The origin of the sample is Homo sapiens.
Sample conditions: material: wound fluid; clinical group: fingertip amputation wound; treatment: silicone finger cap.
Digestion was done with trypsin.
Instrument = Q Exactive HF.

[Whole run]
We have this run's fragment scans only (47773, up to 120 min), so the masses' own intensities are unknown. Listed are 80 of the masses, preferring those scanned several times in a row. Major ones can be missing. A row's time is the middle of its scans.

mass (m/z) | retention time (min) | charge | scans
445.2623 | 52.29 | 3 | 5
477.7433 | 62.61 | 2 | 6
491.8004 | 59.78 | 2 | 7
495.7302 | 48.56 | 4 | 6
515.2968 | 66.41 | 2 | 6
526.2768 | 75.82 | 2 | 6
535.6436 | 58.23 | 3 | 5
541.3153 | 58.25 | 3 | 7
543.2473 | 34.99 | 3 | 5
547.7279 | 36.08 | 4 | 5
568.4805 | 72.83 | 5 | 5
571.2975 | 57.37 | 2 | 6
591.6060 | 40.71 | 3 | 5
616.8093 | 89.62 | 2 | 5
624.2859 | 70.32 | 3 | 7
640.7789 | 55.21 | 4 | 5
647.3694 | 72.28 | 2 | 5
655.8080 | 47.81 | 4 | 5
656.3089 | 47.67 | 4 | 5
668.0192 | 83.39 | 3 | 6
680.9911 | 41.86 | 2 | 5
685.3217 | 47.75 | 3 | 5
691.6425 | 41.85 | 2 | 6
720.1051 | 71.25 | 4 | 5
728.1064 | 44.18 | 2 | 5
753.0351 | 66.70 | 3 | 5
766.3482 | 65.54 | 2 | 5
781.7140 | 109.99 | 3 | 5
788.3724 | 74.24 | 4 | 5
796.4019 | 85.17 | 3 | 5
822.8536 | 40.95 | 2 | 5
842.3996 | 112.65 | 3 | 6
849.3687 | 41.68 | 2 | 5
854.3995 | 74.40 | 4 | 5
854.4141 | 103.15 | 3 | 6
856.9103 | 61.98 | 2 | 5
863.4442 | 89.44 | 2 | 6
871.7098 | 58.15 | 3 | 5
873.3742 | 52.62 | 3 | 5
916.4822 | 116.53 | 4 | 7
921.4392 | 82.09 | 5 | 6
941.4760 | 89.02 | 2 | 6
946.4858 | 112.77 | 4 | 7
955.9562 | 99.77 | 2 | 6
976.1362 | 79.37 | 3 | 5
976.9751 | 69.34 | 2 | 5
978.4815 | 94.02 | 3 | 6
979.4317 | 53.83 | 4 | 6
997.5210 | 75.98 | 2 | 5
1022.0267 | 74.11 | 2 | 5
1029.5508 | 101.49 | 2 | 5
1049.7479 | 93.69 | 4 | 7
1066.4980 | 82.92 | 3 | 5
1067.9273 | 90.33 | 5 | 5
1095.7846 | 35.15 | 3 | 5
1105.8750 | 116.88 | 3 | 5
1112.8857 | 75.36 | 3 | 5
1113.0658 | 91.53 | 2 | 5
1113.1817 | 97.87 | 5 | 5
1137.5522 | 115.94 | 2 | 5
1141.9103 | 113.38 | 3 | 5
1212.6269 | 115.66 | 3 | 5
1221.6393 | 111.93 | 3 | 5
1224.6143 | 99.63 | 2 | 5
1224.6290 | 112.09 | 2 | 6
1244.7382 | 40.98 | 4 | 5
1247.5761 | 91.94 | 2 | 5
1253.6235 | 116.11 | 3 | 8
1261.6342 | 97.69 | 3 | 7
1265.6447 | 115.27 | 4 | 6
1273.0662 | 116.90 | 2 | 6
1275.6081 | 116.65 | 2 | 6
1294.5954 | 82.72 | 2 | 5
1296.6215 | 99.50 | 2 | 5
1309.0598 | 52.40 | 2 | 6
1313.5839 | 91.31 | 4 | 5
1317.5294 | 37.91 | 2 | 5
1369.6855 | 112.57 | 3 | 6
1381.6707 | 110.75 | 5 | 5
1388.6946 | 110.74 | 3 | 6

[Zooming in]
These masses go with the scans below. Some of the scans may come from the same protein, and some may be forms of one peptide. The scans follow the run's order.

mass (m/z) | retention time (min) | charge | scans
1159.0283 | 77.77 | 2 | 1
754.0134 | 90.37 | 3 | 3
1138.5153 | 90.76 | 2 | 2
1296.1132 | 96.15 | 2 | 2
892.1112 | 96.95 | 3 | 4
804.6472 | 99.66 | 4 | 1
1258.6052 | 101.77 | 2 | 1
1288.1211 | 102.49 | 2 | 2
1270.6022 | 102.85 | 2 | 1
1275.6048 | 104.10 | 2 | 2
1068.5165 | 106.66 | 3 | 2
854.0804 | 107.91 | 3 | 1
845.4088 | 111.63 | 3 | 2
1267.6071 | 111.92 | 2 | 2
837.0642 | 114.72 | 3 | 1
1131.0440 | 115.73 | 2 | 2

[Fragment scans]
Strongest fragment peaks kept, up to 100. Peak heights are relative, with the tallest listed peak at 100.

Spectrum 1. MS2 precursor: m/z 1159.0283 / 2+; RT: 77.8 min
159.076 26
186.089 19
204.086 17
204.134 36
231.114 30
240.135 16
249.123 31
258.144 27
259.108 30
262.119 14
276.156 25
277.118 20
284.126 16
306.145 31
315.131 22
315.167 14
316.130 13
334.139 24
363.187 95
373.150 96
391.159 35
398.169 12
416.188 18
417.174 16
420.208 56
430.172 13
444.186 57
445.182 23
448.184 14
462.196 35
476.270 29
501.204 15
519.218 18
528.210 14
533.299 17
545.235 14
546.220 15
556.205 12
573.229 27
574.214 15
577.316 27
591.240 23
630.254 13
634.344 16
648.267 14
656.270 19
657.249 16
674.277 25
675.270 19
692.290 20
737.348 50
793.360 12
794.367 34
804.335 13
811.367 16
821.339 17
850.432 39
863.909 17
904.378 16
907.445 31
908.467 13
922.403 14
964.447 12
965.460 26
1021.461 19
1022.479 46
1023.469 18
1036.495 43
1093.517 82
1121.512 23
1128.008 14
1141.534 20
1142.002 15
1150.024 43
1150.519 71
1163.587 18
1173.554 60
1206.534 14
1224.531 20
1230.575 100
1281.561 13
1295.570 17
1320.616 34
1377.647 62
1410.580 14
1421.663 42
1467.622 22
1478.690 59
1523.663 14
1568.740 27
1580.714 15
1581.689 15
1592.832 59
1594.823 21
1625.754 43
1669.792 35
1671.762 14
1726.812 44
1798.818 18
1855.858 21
Sequences that fit:
* EFNAETFTFHAD(cam)IC(cam)TLSEK | 0.70
Protein: Albumin (ALB, P02768), if the peptide is right
Matched peaks: a2 at 249.123; y2-H2O at 258.144; b2-H2O at 259.108; internal FN at 262.119; y2 at 276.156; b2 at 277.118; internal NAE at 315.131; y3 at 363.187; b3-H2O at 373.150; b3 at 391.159; b4-H2O at 444.186; b4 at 462.196; y4 at 476.270; b5-H2O at 573.229; b5-NH3 at 574.214; y5 at 577.316; b5 at 591.240; b6-H2O at 674.277; b6-NH3 at 675.270; b6 at 692.290; y6 at 737.348; b7-H2O at 821.339; y7 at 850.432; y14 2+ at 863.909; b8-H2O at 922.403; b17 2+ at 1021.461; y8 at 1022.479; y9 at 1093.517; precursor-H2O 2+ at 1150.024; precursor-NH3 2+ at 1150.519; b10-H2O at 1206.534; b10 at 1224.531; y10 at 1230.575; b11 at 1295.570; y11 at 1377.647; b12 at 1467.622; y12 at 1478.690; b13 at 1580.714; y13 at 1625.754; y14 at 1726.812; y15 at 1855.858

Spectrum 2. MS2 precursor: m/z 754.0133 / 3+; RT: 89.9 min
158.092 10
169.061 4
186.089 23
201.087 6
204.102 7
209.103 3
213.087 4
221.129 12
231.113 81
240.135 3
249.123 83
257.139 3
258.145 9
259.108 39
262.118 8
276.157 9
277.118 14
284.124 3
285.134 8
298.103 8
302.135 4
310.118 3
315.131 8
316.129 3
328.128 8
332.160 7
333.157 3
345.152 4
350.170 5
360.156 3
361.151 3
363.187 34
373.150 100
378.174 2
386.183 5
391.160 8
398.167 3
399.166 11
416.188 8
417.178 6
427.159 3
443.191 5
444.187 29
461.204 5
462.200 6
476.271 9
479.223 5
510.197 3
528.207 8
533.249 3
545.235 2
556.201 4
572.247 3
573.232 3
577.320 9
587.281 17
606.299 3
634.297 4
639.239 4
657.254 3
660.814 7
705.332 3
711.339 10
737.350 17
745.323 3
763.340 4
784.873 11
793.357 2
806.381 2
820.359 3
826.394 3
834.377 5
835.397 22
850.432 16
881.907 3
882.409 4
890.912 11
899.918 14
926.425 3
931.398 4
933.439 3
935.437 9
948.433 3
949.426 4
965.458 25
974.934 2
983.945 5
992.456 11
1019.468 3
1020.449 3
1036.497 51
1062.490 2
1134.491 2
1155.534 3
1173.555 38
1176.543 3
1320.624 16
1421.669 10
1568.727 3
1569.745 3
Sequences that fit:
* EFNAETFTFHADIC(cam)TLSEK | 0.99
Protein: Albumin (ALB, P02768)
Matched peaks: internal NA-CO at 158.092; internal NA at 186.089; internal AE at 201.087; internal HA at 209.103; a2 at 249.123; internal FH-CO at 257.139; y2-H2O at 258.145; b2-H2O at 259.108; internal FN at 262.118; y2 at 276.157; b2 at 277.118; internal AET-H2O at 284.124; internal FH at 285.134; internal AET at 302.135; internal NAE at 315.131; internal TFT-H2O at 332.160; internal FNA at 333.157; internal TFT at 350.170; y3 at 363.187; b3-H2O at 373.150; internal TFH at 386.183; b3 at 391.160; b4-H2O at 444.187; b4 at 462.200; y4 at 476.271; internal FTFH at 533.249; b5-H2O at 573.232; y5 at 577.320; y10 2+ at 587.281; y11 2+ at 660.814; y12 2+ at 711.339; y6 at 737.350; y13 2+ at 784.873; y14-H2O 2+ at 826.394; y14 2+ at 835.397; y7 at 850.432; y15-H2O 2+ at 890.912; y15 2+ at 899.918; y16-H2O 2+ at 926.425; y16 2+ at 935.437; y8-NH3 at 948.433; b16 2+ at 949.426; y8 at 965.458; y17 2+ at 992.456; y9-NH3 at 1019.468; y9 at 1036.497; y10 at 1173.555; y11 at 1320.624; y12 at 1421.669; y13 at 1568.727

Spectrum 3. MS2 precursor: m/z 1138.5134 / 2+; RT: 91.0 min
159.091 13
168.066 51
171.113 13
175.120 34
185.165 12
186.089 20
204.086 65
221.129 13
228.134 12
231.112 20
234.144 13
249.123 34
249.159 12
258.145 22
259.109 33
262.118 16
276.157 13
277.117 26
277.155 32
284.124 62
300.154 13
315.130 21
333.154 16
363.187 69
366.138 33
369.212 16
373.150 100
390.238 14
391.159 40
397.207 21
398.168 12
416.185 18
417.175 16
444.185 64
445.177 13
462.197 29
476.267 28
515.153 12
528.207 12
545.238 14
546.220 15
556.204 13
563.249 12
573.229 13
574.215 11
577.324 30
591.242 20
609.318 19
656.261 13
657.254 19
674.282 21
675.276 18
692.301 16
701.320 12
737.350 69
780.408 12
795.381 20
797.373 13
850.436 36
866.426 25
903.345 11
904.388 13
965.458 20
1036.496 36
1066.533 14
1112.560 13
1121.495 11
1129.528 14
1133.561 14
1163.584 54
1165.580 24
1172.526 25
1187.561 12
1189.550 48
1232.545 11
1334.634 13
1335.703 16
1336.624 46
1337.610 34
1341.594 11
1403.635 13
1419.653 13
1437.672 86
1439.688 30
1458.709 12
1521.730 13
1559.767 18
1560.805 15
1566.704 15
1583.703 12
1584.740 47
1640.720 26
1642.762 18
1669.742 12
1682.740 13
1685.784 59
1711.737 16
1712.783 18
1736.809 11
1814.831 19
Compared with scan 2, the neutral mass is about 15.99 Da heavier. Recurring here: that scan's y2, y3, y4, y5, y6, y7, y8 and y9. Shifted by that mass: scan 2's y10 to 1189.550, y11 to 1336.624, y12 to 1437.672, y13 to 1584.740.
Sequences that fit:
* EFNAETFTFH(ox)ADIC(cam)TLSEK | 0.90
Protein: Albumin (ALB, P02768)
Matched peaks: internal NA at 186.089; a2 at 249.123; y2-H2O at 258.145; b2-H2O at 259.109; internal FN at 262.118; y2 at 276.157; b2 at 277.117; internal ADI at 300.154; internal NAE at 315.130; internal FNA at 333.154; y3 at 363.187; b3-H2O at 373.150; b3 at 391.159; b4-H2O at 444.185; b4-NH3 at 445.177; b4 at 462.197; y4 at 476.267; a5 at 563.249; b5-H2O at 573.229; b5-NH3 at 574.215; y5 at 577.324; b5 at 591.242; b6-H2O at 674.282; y6 at 737.350; y7 at 850.436; y8 at 965.458; y9 at 1036.496; y10-NH3 at 1172.526; y10 at 1189.550; y11 at 1336.624; y12-H2O at 1419.653; y12 at 1437.672; y13-H2O at 1566.704; y13 at 1584.740; y14 at 1685.784; y15 at 1814.831

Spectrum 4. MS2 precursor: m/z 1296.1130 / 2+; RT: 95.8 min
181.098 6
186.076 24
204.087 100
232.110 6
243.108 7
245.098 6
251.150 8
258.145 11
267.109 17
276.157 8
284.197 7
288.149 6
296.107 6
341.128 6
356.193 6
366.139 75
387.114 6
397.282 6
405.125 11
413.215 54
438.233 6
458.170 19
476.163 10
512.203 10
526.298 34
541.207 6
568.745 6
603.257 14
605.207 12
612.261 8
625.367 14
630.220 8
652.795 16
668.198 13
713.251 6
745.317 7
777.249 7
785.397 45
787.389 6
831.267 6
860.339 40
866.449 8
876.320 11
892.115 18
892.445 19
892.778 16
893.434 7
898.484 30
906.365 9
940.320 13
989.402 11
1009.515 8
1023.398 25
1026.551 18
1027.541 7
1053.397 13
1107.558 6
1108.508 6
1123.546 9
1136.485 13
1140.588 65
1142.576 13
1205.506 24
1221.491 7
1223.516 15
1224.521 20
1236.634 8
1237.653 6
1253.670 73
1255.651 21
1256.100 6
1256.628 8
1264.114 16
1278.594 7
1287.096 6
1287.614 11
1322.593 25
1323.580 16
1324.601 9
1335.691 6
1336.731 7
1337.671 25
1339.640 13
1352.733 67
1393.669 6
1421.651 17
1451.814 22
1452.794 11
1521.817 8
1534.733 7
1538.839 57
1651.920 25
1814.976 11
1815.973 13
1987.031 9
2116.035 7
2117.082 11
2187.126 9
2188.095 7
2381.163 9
Sequences that fit:
* M(ox)PC(cam)AED(cam)YLSVVLNQLC(cam)VLHEK | 0.85
* MP(ox)C(cam)AED(cam)YLSVVLNQLC(cam)VLHEK | 0.05
The fragments leave the site open.
Protein: Albumin (ALB, P02768)
Matched peaks (first sequence): b2-CH4SO at 181.098; internal NQ at 243.108; b2 at 245.098; internal LH at 251.150; y2-H2O at 258.145; internal HE at 267.109; y2 at 276.157; b3-CH4SO at 341.128; internal LNQ at 356.193; b3-H2O at 387.114; b3 at 405.125; y3 at 413.215; internal PC(cam)AE at 458.170; b4 at 476.163; y4 at 526.298; b5-CH4SO at 541.207; b5 at 605.207; y5 at 625.367; internal PC(cam)AED(cam) at 630.220; b6 at 777.249; y6 at 785.397; b7-CH4SO at 876.320; y7 at 898.484; b7 at 940.320; b8-CH4SO at 989.402; y8-NH3 at 1009.515; y8 at 1026.551; b8 at 1053.397; y9-NH3 at 1123.546; y9 at 1140.588; b10-H2O at 1221.491; y10-NH3 at 1236.634; y10 at 1253.670; precursor-CH4SO 2+ at 1264.114; precursor-H2O 2+ at 1287.096; precursor-NH3 2+ at 1287.614; y11-NH3 at 1335.691; y11 at 1352.733; y12 at 1451.814; y13-NH3 at 1521.817; y13 at 1538.839; y14 at 1651.920; y15 at 1814.976; y15 13C at 1815.973; y16 at 1987.031; y18 at 2187.126

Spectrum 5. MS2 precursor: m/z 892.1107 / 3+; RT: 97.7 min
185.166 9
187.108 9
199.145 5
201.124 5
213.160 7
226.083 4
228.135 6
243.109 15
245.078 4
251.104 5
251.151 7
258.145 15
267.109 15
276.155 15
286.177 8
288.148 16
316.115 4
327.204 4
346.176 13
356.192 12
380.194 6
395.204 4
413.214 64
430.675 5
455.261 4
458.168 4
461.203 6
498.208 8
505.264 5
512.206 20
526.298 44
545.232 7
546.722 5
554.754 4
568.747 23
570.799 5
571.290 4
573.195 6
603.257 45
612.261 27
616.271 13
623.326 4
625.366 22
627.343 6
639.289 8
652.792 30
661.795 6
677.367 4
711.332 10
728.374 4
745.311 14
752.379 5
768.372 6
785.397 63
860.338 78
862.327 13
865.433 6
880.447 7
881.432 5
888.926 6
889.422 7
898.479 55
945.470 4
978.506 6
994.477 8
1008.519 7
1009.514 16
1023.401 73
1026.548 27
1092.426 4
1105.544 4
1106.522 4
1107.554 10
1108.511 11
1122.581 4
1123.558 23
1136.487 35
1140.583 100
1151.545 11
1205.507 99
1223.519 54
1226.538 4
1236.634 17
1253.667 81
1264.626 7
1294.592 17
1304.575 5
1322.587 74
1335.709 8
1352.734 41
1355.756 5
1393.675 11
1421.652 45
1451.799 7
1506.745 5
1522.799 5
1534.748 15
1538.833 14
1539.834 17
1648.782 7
Relative to scan 4, this peptide measures about 83.10 Da heavier. Recurring here: scan 4's y6, y7, y8, y9, y10, y11, y12 and y13. Moved by the same mass: that scan's b6 to 860.338 (b7 here), b7 to 1023.401 (b8 here), b8 to 1136.487 (b9 here).
Sequences that fit:
* RMPC(cam)AEDYLSVVLNQLC(cam)VLHEK | 0.99
Protein: Albumin (ALB, P02768)
Matched peaks: internal VL-CO at 185.166; internal SV at 187.108; internal VV at 199.145; internal LS at 201.124; internal VL at 213.160; internal LN at 228.135; internal NQ at 243.109; internal ED at 245.078; internal LH at 251.151; y2-H2O at 258.145; internal HE at 267.109; y2 at 276.155; internal SVV at 286.177; b2 at 288.148; internal AED at 316.115; internal VLN at 327.204; internal LNQ at 356.192; internal LHE at 380.194; y3-H2O at 395.204; y3 at 413.214; b7 2+ at 430.675; internal VLNQ at 455.261; internal PC(cam)AE at 458.168; y8-NH3 2+ at 505.264; b8 2+ at 512.206; y4 at 526.298; b4 at 545.232; b9 2+ at 568.747; y9 2+ at 570.799; internal PC(cam)AED at 573.195; b10-H2O 2+ at 603.257; b10 2+ at 612.261; b5 at 616.271; y5 at 625.366; y10 2+ at 627.343; b11-H2O 2+ at 652.792; b11 2+ at 661.795; b12 2+ at 711.332; b6 at 745.311; y6-NH3 at 768.372; y6 at 785.397; b7 at 860.338; b15 2+ at 888.926; b15 2+ 13C at 889.422; y7 at 898.479; b16 2+ at 945.470; y8-H2O at 1008.519; y8-NH3 at 1009.514; b8 at 1023.401; y8 at 1026.548; y9-H2O at 1122.581; y9-NH3 at 1123.558; b9 at 1136.487; y9 at 1140.583; b10-H2O at 1205.507; b10 at 1223.519; y10-NH3 at 1236.634; y10 at 1253.667; a11 at 1294.592; b11-H2O at 1304.575; b11 at 1322.587; y11-NH3 at 1335.709; y11 at 1352.734; b12 at 1421.652; y12 at 1451.799; a13 at 1506.745; b13 at 1534.748; y13 at 1538.833; y13 13C at 1539.834; b14 at 1648.782

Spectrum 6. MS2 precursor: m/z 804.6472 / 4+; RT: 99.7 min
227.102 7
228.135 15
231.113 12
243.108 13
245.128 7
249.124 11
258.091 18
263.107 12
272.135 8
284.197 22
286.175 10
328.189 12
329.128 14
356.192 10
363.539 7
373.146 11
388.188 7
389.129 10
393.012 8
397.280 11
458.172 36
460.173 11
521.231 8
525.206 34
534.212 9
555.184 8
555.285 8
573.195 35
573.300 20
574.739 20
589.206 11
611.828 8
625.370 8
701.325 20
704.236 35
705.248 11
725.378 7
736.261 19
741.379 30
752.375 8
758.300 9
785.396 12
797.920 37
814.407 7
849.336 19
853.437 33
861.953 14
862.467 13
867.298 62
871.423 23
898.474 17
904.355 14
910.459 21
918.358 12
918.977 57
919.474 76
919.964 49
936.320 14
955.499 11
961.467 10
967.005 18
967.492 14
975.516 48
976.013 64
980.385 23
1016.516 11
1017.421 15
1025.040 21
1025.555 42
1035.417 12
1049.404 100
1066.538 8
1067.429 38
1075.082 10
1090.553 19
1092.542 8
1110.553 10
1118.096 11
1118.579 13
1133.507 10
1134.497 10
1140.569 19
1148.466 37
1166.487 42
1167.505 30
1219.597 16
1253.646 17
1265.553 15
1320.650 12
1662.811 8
Sequences that fit:
* MPC(cam)AEDYLSVVLNQLC(cam)VLHEK(ac)TPVSDR | 0.35
Protein: Albumin (ALB, P02768), if the peptide is right
Matched peaks: internal LN at 228.135; internal NQ at 243.108; internal PC(cam) at 258.091; y2-H2O at 272.135; internal SVV at 286.175; internal PC(cam)A at 329.128; internal LNQ at 356.192; b3 at 389.129; internal PC(cam)AE at 458.172; b4 at 460.173; y5-H2O at 555.285; internal PC(cam)AED at 573.195; y5 at 573.300; b5 at 589.206; b6 at 704.236; internal PC(cam)AEDY at 736.261; y14-H2O 2+ at 853.437; b7 at 867.298; y15-H2O 2+ at 910.459; y15 2+ at 919.474; y8-H2O at 955.499; y16-H2O 2+ at 967.005; y16-NH3 2+ at 967.492; y16 2+ at 976.013; b8 at 980.385; y17 2+ at 1025.555; b9-H2O at 1049.404; b9 at 1067.429; y18 2+ at 1075.082; y9-H2O at 1092.542; y9 at 1110.553; y19 2+ at 1118.579; b10-H2O at 1148.466; b10 at 1166.487; b11 at 1265.553

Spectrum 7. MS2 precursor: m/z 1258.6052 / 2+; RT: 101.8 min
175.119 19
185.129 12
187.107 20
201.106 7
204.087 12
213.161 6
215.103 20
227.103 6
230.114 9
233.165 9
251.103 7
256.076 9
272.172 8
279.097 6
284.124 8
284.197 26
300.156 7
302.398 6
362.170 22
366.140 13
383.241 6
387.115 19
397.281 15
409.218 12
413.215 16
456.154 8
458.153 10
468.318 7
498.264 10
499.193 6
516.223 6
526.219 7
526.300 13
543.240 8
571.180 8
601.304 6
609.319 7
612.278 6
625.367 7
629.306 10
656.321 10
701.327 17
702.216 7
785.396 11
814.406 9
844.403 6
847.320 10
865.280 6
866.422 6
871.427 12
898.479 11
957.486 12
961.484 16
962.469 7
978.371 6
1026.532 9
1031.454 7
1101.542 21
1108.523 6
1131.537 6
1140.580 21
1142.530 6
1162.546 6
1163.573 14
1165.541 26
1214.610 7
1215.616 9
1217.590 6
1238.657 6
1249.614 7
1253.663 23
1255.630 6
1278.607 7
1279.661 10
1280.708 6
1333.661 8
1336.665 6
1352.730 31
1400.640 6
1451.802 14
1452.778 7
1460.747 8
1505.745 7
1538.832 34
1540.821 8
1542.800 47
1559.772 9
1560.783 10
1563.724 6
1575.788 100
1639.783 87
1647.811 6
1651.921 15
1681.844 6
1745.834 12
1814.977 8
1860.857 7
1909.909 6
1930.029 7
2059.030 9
Sequences that fit:
* M(ox)PC(cam)AED(-h2o)YLSVVLNQLC(cam)VLHEK | 0.45
* M(ox)PC(cam)AE(-h2o)DYLSVVLNQLC(cam)VLHEK | 0.25
The fragments leave the site open.
Protein: Albumin (ALB, P02768), if the peptide is right
Matched peaks (first sequence): b3-H2O at 387.115; y3 at 413.215; b4-H2O at 458.153; internal NQLC(cam) at 516.223; y4 at 526.300; y5 at 625.367; b6 at 702.216; y6 at 785.396; b7 at 865.280; y7 at 898.479; b8 at 978.371; y8 at 1026.532; y9 at 1140.580; y10 at 1253.663; y11 at 1352.730; y12 at 1451.802; y13 at 1538.832; y14 at 1651.921; y15 at 1814.977

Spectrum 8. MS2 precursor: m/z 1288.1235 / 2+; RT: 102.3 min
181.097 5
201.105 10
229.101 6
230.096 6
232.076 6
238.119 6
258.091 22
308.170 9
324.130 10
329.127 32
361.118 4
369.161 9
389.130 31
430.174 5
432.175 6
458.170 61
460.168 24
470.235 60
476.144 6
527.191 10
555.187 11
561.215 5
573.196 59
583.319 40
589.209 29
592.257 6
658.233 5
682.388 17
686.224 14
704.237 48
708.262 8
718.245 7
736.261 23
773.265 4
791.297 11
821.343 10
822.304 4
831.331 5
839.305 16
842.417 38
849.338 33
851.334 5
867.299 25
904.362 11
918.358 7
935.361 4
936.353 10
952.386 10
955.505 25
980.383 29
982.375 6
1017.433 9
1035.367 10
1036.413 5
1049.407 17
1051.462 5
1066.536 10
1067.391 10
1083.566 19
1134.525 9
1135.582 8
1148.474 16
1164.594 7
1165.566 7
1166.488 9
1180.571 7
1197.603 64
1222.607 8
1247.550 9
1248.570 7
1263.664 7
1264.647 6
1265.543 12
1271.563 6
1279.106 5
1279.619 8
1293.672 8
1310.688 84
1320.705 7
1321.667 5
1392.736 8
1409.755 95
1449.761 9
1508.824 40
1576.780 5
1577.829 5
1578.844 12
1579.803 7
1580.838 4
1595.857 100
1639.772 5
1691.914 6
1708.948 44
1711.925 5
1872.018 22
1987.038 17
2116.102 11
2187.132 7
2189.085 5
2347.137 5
Sequences that fit:
* MPC(cam)AEDYLSVVLNQLC(cam)VLH(cam)EK | 0.50
* MPC(cam)AEDYLSVVLNQLC(cam)VLHE(cam)K | 0.20
The fragments leave the site open.
Protein: Albumin (ALB, P02768), if the peptide is right
Matched peaks (first sequence): a2 at 201.105; b2 at 229.101; internal PC(cam)-CO at 230.096; internal C(cam)A at 232.076; internal PC(cam) at 258.091; internal LH(cam) at 308.170; internal H(cam)E at 324.130; internal PC(cam)A at 329.127; internal C(cam)AE at 361.118; b3 at 389.130; a4 at 432.175; internal PC(cam)AE at 458.170; b4 at 460.168; y3 at 470.235; internal C(cam)AED at 476.144; a5 at 561.215; internal PC(cam)AED at 573.196; y4 at 583.319; b5 at 589.209; y5 at 682.388; b6-H2O at 686.224; b6 at 704.237; internal PC(cam)AEDY at 736.261; a7 at 839.305; y6 at 842.417; b7 at 867.299; a8 at 952.386; y7 at 955.505; b8 at 980.383; b9-H2O at 1049.407; y8-NH3 at 1066.536; y8 at 1083.566; b10-H2O at 1148.474; y19-NH3 2+ at 1165.566; b10 at 1166.488; y9-NH3 at 1180.571; y9 at 1197.603; y20 2+ at 1222.607; b11-H2O at 1247.550; b11 at 1265.543; precursor-H2O 2+ at 1279.106; precursor-NH3 2+ at 1279.619; y10-NH3 at 1293.672; y10 at 1310.688; y11-NH3 at 1392.736; y11 at 1409.755; y12 at 1508.824; y13-NH3 at 1578.844; y13 at 1595.857; y14-NH3 at 1691.914; y14 at 1708.948; y15 at 1872.018; y16 at 1987.038; y19 at 2347.137

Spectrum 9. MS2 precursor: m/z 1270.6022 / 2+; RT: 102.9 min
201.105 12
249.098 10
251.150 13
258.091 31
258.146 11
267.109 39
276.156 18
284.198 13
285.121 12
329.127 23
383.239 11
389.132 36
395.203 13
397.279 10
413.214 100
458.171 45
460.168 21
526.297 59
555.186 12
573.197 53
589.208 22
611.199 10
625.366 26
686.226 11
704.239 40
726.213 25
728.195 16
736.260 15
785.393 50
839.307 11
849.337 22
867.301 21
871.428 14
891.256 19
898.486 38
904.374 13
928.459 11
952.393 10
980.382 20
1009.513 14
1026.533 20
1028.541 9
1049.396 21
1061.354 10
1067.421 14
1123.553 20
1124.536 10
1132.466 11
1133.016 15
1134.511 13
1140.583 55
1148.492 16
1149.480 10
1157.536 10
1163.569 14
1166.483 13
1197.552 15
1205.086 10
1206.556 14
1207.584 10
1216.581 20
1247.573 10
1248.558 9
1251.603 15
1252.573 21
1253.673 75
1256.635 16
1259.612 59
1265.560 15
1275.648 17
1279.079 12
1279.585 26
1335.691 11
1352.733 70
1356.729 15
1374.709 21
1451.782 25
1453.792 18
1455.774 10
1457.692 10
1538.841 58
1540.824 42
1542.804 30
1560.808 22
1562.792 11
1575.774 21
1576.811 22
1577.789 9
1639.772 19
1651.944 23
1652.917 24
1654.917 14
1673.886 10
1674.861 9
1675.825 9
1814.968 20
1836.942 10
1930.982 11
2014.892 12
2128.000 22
Sequences that fit: unknown

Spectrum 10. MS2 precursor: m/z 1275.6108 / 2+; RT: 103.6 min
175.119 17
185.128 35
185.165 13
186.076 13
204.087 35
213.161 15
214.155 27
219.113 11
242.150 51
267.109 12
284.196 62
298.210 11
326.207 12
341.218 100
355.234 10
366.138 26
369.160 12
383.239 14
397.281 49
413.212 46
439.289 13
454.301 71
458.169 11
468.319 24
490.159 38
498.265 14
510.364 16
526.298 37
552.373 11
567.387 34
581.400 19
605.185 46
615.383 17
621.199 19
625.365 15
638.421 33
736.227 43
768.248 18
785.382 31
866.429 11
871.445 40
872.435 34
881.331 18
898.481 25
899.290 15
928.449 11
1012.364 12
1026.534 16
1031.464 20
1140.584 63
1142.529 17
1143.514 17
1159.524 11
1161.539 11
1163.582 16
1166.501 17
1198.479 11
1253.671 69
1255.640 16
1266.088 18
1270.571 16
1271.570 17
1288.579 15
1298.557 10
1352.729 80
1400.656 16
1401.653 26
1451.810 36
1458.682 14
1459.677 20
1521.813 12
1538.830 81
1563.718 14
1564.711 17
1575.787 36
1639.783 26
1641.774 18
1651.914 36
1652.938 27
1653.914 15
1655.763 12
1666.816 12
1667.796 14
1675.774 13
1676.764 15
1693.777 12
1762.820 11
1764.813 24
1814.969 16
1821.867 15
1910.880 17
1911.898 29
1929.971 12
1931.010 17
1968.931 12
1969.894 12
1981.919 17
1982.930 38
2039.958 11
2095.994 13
Compared with scan 4, this peptide measures about 41.00 Da lighter. Shared peaks include scan 4's y8, y9, y10, y11, y12, y13, y14 and y15. Shifted by that mass: scan 4's b6 to 736.227.
Sequences that fit:
* M(ox)P(ox)C(cam)AEDYLSVVLNQLC(cam)VLHEK | 0.70
Protein: Albumin (ALB, P02768), if the peptide is right
Matched peaks: y3 at 413.212; y4 at 526.298; b5 at 621.199; y5 at 625.365; b6 at 736.227; y7 at 898.481; b7 at 899.290; b8 at 1012.364; y8 at 1026.534; y9 at 1140.584; b10 at 1198.479; y10 at 1253.671; y11 at 1352.729; y12 at 1451.810; y13-NH3 at 1521.813; y13 at 1538.830; y14 at 1651.914; y15 at 1814.969

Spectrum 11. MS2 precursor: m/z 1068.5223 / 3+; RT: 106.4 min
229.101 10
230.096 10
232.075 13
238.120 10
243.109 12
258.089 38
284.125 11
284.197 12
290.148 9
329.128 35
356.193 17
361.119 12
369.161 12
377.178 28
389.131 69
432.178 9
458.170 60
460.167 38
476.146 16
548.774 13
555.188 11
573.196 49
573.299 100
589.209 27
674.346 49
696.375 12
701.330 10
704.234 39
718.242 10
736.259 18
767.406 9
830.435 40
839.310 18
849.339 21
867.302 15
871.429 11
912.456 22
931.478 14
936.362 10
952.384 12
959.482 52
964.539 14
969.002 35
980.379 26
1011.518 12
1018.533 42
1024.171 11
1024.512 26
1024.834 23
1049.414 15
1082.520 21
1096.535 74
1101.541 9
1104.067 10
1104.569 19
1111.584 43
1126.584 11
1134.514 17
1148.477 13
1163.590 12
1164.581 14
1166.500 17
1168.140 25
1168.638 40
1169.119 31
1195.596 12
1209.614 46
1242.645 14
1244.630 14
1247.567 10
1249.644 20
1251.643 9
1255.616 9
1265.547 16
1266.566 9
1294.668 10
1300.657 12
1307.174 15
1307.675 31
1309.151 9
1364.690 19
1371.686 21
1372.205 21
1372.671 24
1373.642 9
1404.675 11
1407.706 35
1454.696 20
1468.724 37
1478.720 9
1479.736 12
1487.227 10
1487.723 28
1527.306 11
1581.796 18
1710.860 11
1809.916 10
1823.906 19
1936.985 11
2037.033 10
Sequences that fit:
* MPC(cam)AEDYLSVVLNQLC(pam)VLH(ox)EKTPVSDR | 0.40
Protein: Albumin (ALB, P02768), if the peptide is right
Matched peaks: b2 at 229.101; y2 at 290.148; internal PC(cam)A at 329.128; internal LNQ at 356.193; internal C(cam)AE at 361.119; y3 at 377.178; b3 at 389.131; internal PC(cam)AE at 458.170; b4 at 460.167; internal C(cam)AED at 476.146; internal PC(cam)AED at 573.196; y5 at 573.299; b5 at 589.209; y6 at 674.346; b6 at 704.234; internal PC(cam)AEDY at 736.259; a7 at 839.310; b7 at 867.302; y8 at 931.478; a8 at 952.384; b8 at 980.379; y26 3+ at 1024.834; b9-H2O at 1049.414; y19-NH3 2+ at 1104.067; y19-NH3 2+ 13C at 1104.569; b10-H2O at 1148.477; b10 at 1166.500; y20 2+ at 1169.119; b11 at 1265.547; y25-NH3 2+ at 1479.736

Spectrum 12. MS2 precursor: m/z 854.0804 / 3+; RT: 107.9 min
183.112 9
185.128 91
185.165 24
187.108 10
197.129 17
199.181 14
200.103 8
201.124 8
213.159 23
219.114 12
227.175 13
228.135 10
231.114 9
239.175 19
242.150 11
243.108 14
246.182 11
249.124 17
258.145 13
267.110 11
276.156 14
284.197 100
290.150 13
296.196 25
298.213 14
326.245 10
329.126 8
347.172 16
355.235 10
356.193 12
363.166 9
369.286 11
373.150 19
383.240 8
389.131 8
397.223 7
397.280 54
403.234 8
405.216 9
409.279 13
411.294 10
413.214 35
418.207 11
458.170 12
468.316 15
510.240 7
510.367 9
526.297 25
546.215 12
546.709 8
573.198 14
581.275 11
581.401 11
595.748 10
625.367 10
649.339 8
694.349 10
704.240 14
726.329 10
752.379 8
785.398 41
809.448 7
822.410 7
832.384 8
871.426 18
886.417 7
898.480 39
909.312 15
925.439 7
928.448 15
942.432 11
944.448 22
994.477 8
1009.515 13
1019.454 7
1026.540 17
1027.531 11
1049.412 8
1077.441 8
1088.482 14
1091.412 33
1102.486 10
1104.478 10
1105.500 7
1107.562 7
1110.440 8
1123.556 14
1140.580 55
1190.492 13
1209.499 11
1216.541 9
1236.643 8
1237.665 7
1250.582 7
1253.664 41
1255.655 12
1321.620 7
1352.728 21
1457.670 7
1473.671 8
Relative to scan 4, the neutral mass is about 30.99 Da lighter. Recurring here: that scan's y4, y5, y6, y7, y8, y9, y10 and y11. Shifted by that mass: that scan's b7 to 909.312.
Sequences that fit:
* (+26)-M(ox)PC(cam)AEDYLSVVLNQLC(cam)VLHEK | 0.70
* (+26)-MP(ox)C(cam)AEDYLSVVLNQLC(cam)VLHEK | 0.10
The fragments leave the site open.
Protein: Albumin (ALB, P02768), if the peptide is right
Matched peaks (first sequence): y2-H2O at 258.145; y2 at 276.156; internal PC(cam)A at 329.126; internal LNQ at 356.193; y3 at 413.214; internal PC(cam)AE at 458.170; y4 at 526.297; internal PC(cam)AED at 573.198; y5 at 625.367; y6 at 785.398; y7 at 898.480; b7 at 909.312; y8-NH3 at 1009.515; y8 at 1026.540; b9-H2O at 1091.412; y9-NH3 at 1123.556; y9 at 1140.580; b10-H2O at 1190.492; y10-NH3 at 1236.643; y10 at 1253.664; y11 at 1352.728

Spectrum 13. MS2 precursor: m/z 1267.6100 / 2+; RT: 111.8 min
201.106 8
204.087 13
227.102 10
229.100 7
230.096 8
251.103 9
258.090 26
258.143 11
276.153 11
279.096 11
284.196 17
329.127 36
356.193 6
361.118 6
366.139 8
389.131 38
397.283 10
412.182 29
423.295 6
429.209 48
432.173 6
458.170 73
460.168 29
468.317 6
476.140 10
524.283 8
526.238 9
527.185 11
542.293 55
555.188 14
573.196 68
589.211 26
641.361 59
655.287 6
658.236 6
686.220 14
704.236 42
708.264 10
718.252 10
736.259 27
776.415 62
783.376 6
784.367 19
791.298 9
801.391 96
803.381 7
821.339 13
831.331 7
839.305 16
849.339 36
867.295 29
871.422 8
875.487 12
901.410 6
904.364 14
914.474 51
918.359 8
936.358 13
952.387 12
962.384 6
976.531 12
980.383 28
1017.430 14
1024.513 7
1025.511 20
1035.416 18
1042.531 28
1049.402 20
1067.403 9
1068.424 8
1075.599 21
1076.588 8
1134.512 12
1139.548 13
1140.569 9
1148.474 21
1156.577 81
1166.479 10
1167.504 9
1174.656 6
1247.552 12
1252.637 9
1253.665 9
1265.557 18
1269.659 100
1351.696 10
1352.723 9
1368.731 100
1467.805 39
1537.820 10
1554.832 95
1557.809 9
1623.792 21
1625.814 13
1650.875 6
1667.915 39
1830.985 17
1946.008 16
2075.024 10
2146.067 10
Sequences that fit:
* MPC(cam)AEDYLSVVLNQLC(cam)VLH(ox)EK | 0.90
Protein: Albumin (ALB, P02768)
Matched peaks: a2 at 201.106; b2 at 229.100; internal PC(cam)-CO at 230.096; internal DY-CO at 251.103; internal PC(cam) at 258.090; y2-H2O at 258.143; y2 at 276.153; internal DY at 279.096; internal PC(cam)A at 329.127; internal LNQ at 356.193; internal C(cam)AE at 361.118; b3 at 389.131; y3-NH3 at 412.182; y3 at 429.209; a4 at 432.173; internal PC(cam)AE at 458.170; b4 at 460.168; y4-H2O at 524.283; y4 at 542.293; internal PC(cam)AED at 573.196; b5 at 589.211; y5 at 641.361; b6-H2O at 686.220; b6 at 704.236; internal PC(cam)AEDY at 736.259; y6-H2O at 783.376; y6-NH3 at 784.367; y6 at 801.391; a7 at 839.305; b7 at 867.295; y7 at 914.474; a8 at 952.387; b8-H2O at 962.384; b8 at 980.383; y8-H2O at 1024.513; y8-NH3 at 1025.511; y8 at 1042.531; b9-H2O at 1049.402; y9-NH3 at 1139.548; b10-H2O at 1148.474; y9 at 1156.577; b10 at 1166.479; b11-H2O at 1247.552; y10-NH3 at 1252.637; b11 at 1265.557; y10 at 1269.659; y11-NH3 at 1351.696; y11 at 1368.731; y12 at 1467.805; y13 at 1554.832; y14-NH3 at 1650.875; y14 at 1667.915; y15 at 1830.985; y16 at 1946.008; y17 at 2075.024; y18 at 2146.067

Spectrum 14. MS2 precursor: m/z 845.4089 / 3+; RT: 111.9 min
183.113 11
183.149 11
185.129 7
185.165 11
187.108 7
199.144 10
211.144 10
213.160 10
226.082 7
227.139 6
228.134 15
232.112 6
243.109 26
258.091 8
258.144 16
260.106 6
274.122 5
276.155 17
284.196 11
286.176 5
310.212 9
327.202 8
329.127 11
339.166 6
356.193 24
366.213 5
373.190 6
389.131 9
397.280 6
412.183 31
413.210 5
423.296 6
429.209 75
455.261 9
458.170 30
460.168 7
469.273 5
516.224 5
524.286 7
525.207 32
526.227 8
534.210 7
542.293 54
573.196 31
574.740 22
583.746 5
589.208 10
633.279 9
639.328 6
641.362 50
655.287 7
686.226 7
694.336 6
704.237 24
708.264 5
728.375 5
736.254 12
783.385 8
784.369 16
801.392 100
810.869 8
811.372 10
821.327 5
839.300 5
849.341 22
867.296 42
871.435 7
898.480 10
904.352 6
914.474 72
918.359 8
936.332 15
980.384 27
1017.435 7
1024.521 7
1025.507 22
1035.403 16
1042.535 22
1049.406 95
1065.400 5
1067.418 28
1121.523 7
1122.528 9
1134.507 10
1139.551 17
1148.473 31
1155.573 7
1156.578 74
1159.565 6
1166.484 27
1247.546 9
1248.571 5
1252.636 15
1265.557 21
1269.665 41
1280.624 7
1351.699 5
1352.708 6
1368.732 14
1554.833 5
Sequences that fit:
* PMC(cam)AEDYLSVVLNQLC(cam)VLH(ox)EK | 0.35
* MPC(cam)AEDYLSVVLNQLC(cam)VLH(ox)EK | 0.20
The order of two neighbouring residues is in doubt.
Matched peaks (first sequence): internal VL-CO at 185.165; internal SV at 187.108; internal VV at 199.144; internal VL at 213.160; internal LN at 228.134; internal C(cam)V-CO at 232.112; internal NQ at 243.109; y2-H2O at 258.144; internal C(cam)V at 260.106; internal LC(cam) at 274.122; y2 at 276.155; internal SVV at 286.176; internal VLN at 327.202; internal LNQ at 356.193; internal VLH(ox) at 366.213; internal LC(cam)V at 373.190; b3 at 389.131; y3-NH3 at 412.183; y3 at 429.209; internal VLNQ at 455.261; b4 at 460.168; internal LNQL at 469.273; internal NQLC(cam) at 516.224; y4-H2O at 524.286; y4 at 542.293; b5 at 589.208; y5 at 641.362; b6-H2O at 686.226; b6 at 704.237; y6-H2O at 783.385; y6-NH3 at 784.369; y6 at 801.392; b7 at 867.296; y7 at 914.474; b8 at 980.384; y8-H2O at 1024.521; y8-NH3 at 1025.507; y8 at 1042.535; b9-H2O at 1049.406; b9 at 1067.418; b19-NH3 2+ at 1121.523; y9-NH3 at 1139.551; b10-H2O at 1148.473; y9 at 1156.578; b10 at 1166.484; b11-H2O at 1247.546; y10-NH3 at 1252.636; b11 at 1265.557; y10 at 1269.665; y11-NH3 at 1351.699; y11-NH3 13C at 1352.708; y11 at 1368.732; y13 at 1554.833

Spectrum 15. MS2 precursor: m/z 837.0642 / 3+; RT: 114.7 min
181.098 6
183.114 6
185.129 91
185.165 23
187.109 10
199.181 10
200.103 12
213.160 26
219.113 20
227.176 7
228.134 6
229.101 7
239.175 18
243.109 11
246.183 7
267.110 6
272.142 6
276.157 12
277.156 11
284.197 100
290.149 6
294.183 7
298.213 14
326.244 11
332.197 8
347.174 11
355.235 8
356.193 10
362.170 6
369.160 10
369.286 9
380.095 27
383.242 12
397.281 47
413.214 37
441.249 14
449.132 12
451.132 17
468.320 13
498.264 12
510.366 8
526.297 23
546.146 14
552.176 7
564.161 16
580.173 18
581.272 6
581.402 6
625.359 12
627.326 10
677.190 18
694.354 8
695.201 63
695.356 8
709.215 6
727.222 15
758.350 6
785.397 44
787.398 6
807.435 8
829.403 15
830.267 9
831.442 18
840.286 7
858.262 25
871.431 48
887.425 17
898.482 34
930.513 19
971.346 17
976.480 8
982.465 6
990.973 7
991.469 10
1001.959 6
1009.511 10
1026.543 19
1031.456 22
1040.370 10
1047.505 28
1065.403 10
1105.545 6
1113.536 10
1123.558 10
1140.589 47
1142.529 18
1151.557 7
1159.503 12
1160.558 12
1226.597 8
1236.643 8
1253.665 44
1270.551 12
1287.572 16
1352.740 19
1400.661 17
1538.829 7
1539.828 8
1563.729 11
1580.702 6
Compared with scan 4, the neutral mass is about 82.04 Da lighter. The peaks in common include that scan's y5, y6, y7, y8, y9, y10, y11 and y13. Moved by the same mass: that scan's b6 to 695.201, b7 to 858.262, b8 to 971.346.
Sequences that fit:
* MPC(triox)AEDYLSVVLNQLC(cam)VLHEK | 0.90
Protein: Albumin (ALB, P02768)
Matched peaks: b2 at 229.101; y2 at 276.157; internal LNQ at 356.193; b3 at 380.095; y3 at 413.214; internal PC(triox)AE at 449.132; b4 at 451.132; y4 at 526.297; a5 at 552.176; internal PC(triox)AED at 564.161; b5 at 580.173; y5 at 625.359; b6-H2O at 677.190; b6 at 695.201; internal PC(triox)AEDY at 727.222; y6 at 785.397; a7 at 830.267; b7 at 858.262; y7 at 898.482; b8 at 971.346; y8-NH3 at 1009.511; y8 at 1026.543; b9-H2O at 1040.370; y9-NH3 at 1123.558; y9 at 1140.589; y10-NH3 at 1236.643; y10 at 1253.665; y11 at 1352.740; y13 at 1538.829; y13 13C at 1539.828

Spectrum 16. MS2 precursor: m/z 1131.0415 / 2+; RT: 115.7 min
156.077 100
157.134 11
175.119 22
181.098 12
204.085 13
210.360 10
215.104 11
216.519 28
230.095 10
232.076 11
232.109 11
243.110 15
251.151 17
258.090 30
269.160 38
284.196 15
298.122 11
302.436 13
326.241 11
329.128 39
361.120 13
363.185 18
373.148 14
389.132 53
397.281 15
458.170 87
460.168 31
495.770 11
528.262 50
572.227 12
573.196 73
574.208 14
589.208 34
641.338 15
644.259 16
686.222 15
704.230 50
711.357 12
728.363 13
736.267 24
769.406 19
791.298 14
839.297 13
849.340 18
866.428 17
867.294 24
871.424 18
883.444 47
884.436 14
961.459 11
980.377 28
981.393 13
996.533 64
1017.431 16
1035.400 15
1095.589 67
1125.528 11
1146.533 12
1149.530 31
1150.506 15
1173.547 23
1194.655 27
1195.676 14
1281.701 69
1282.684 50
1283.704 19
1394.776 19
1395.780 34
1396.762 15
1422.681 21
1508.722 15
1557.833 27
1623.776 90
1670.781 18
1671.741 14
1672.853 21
Against scan 13, the neutral mass is about 273.14 Da lighter. The peaks in common include scan 13's b3, b4, b5, b6, b7 and b8. Moved by the same mass: scan 13's y3 to 156.077 (y1 here), y4 to 269.160 (y2 here), y6 to 528.262 (y4 here), y7 to 641.338 (y5 here), y8 to 769.406 (y6 here).
Sequences that fit:
* MPC(cam)AEDYLSVVLNQLC(cam)VLH | 0.99
Protein: Albumin (ALB, P02768)
Matched peaks: y1 at 156.077; internal PC(cam)-CO at 230.095; internal C(cam)A at 232.076; y2-H2O at 251.151; internal PC(cam) at 258.090; y2 at 269.160; internal PC(cam)A at 329.128; b3 at 389.132; internal PC(cam)AE at 458.170; b4 at 460.168; y4 at 528.262; internal PC(cam)AED at 573.196; b5 at 589.208; y5 at 641.338; b6-H2O at 686.222; b6 at 704.230; y6 at 769.406; a7 at 839.297; y7-NH3 at 866.428; b7 at 867.294; y7 at 883.444; b8 at 980.377; y8 at 996.533; y9 at 1095.589; y10 at 1194.655; y11 at 1281.701; y12 at 1394.776; y13 at 1557.833; y14 at 1672.853

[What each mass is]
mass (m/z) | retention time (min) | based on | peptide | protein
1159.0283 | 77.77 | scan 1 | EFNAETFTFHAD(cam)IC(cam)TLSEK (uncertain) | ALB, if the peptide is right
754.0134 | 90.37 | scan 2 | EFNAETFTFHADIC(cam)TLSEK | ALB
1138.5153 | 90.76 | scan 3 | EFNAETFTFH(ox)ADIC(cam)TLSEK | ALB
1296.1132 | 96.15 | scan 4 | M(ox)PC(cam)AED(cam)YLSVVLNQLC(cam)VLHEK (site uncertain) | ALB
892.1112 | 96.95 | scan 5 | RMPC(cam)AEDYLSVVLNQLC(cam)VLHEK | ALB
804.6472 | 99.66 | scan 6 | MPC(cam)AEDYLSVVLNQLC(cam)VLHEK(ac)TPVSDR (only a guess) | ALB, if the peptide is right
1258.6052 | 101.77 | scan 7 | M(ox)PC(cam)AED(-h2o)YLSVVLNQLC(cam)VLHEK (only a guess) | ALB, if the peptide is right
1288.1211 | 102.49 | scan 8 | MPC(cam)AEDYLSVVLNQLC(cam)VLH(cam)EK (uncertain) | ALB, if the peptide is right
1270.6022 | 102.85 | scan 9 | not assigned | -
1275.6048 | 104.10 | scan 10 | M(ox)P(ox)C(cam)AEDYLSVVLNQLC(cam)VLHEK (uncertain) | ALB, if the peptide is right
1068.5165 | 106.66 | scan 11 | MPC(cam)AEDYLSVVLNQLC(pam)VLH(ox)EKTPVSDR (only a guess) | ALB, if the peptide is right
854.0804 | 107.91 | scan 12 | (+26)-M(ox)PC(cam)AEDYLSVVLNQLC(cam)VLHEK (uncertain) | ALB, if the peptide is right
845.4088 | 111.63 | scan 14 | PMC(cam)AEDYLSVVLNQLC(cam)VLH(ox)EK (only a guess) | -
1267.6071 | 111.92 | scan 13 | MPC(cam)AEDYLSVVLNQLC(cam)VLH(ox)EK | ALB
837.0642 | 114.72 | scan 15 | MPC(triox)AEDYLSVVLNQLC(cam)VLHEK | ALB
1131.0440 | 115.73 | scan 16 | MPC(cam)AEDYLSVVLNQLC(cam)VLH | ALB

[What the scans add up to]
- Scans 2, 3, 4, 5, 13, 15 and 16: 4 peptides of Albumin (ALB, P02768). These scans cover residues 469-490 and 525-543 of its 609 residues. Scans 1, 6, 7, 8, 10, 11 and 12 may belong here too.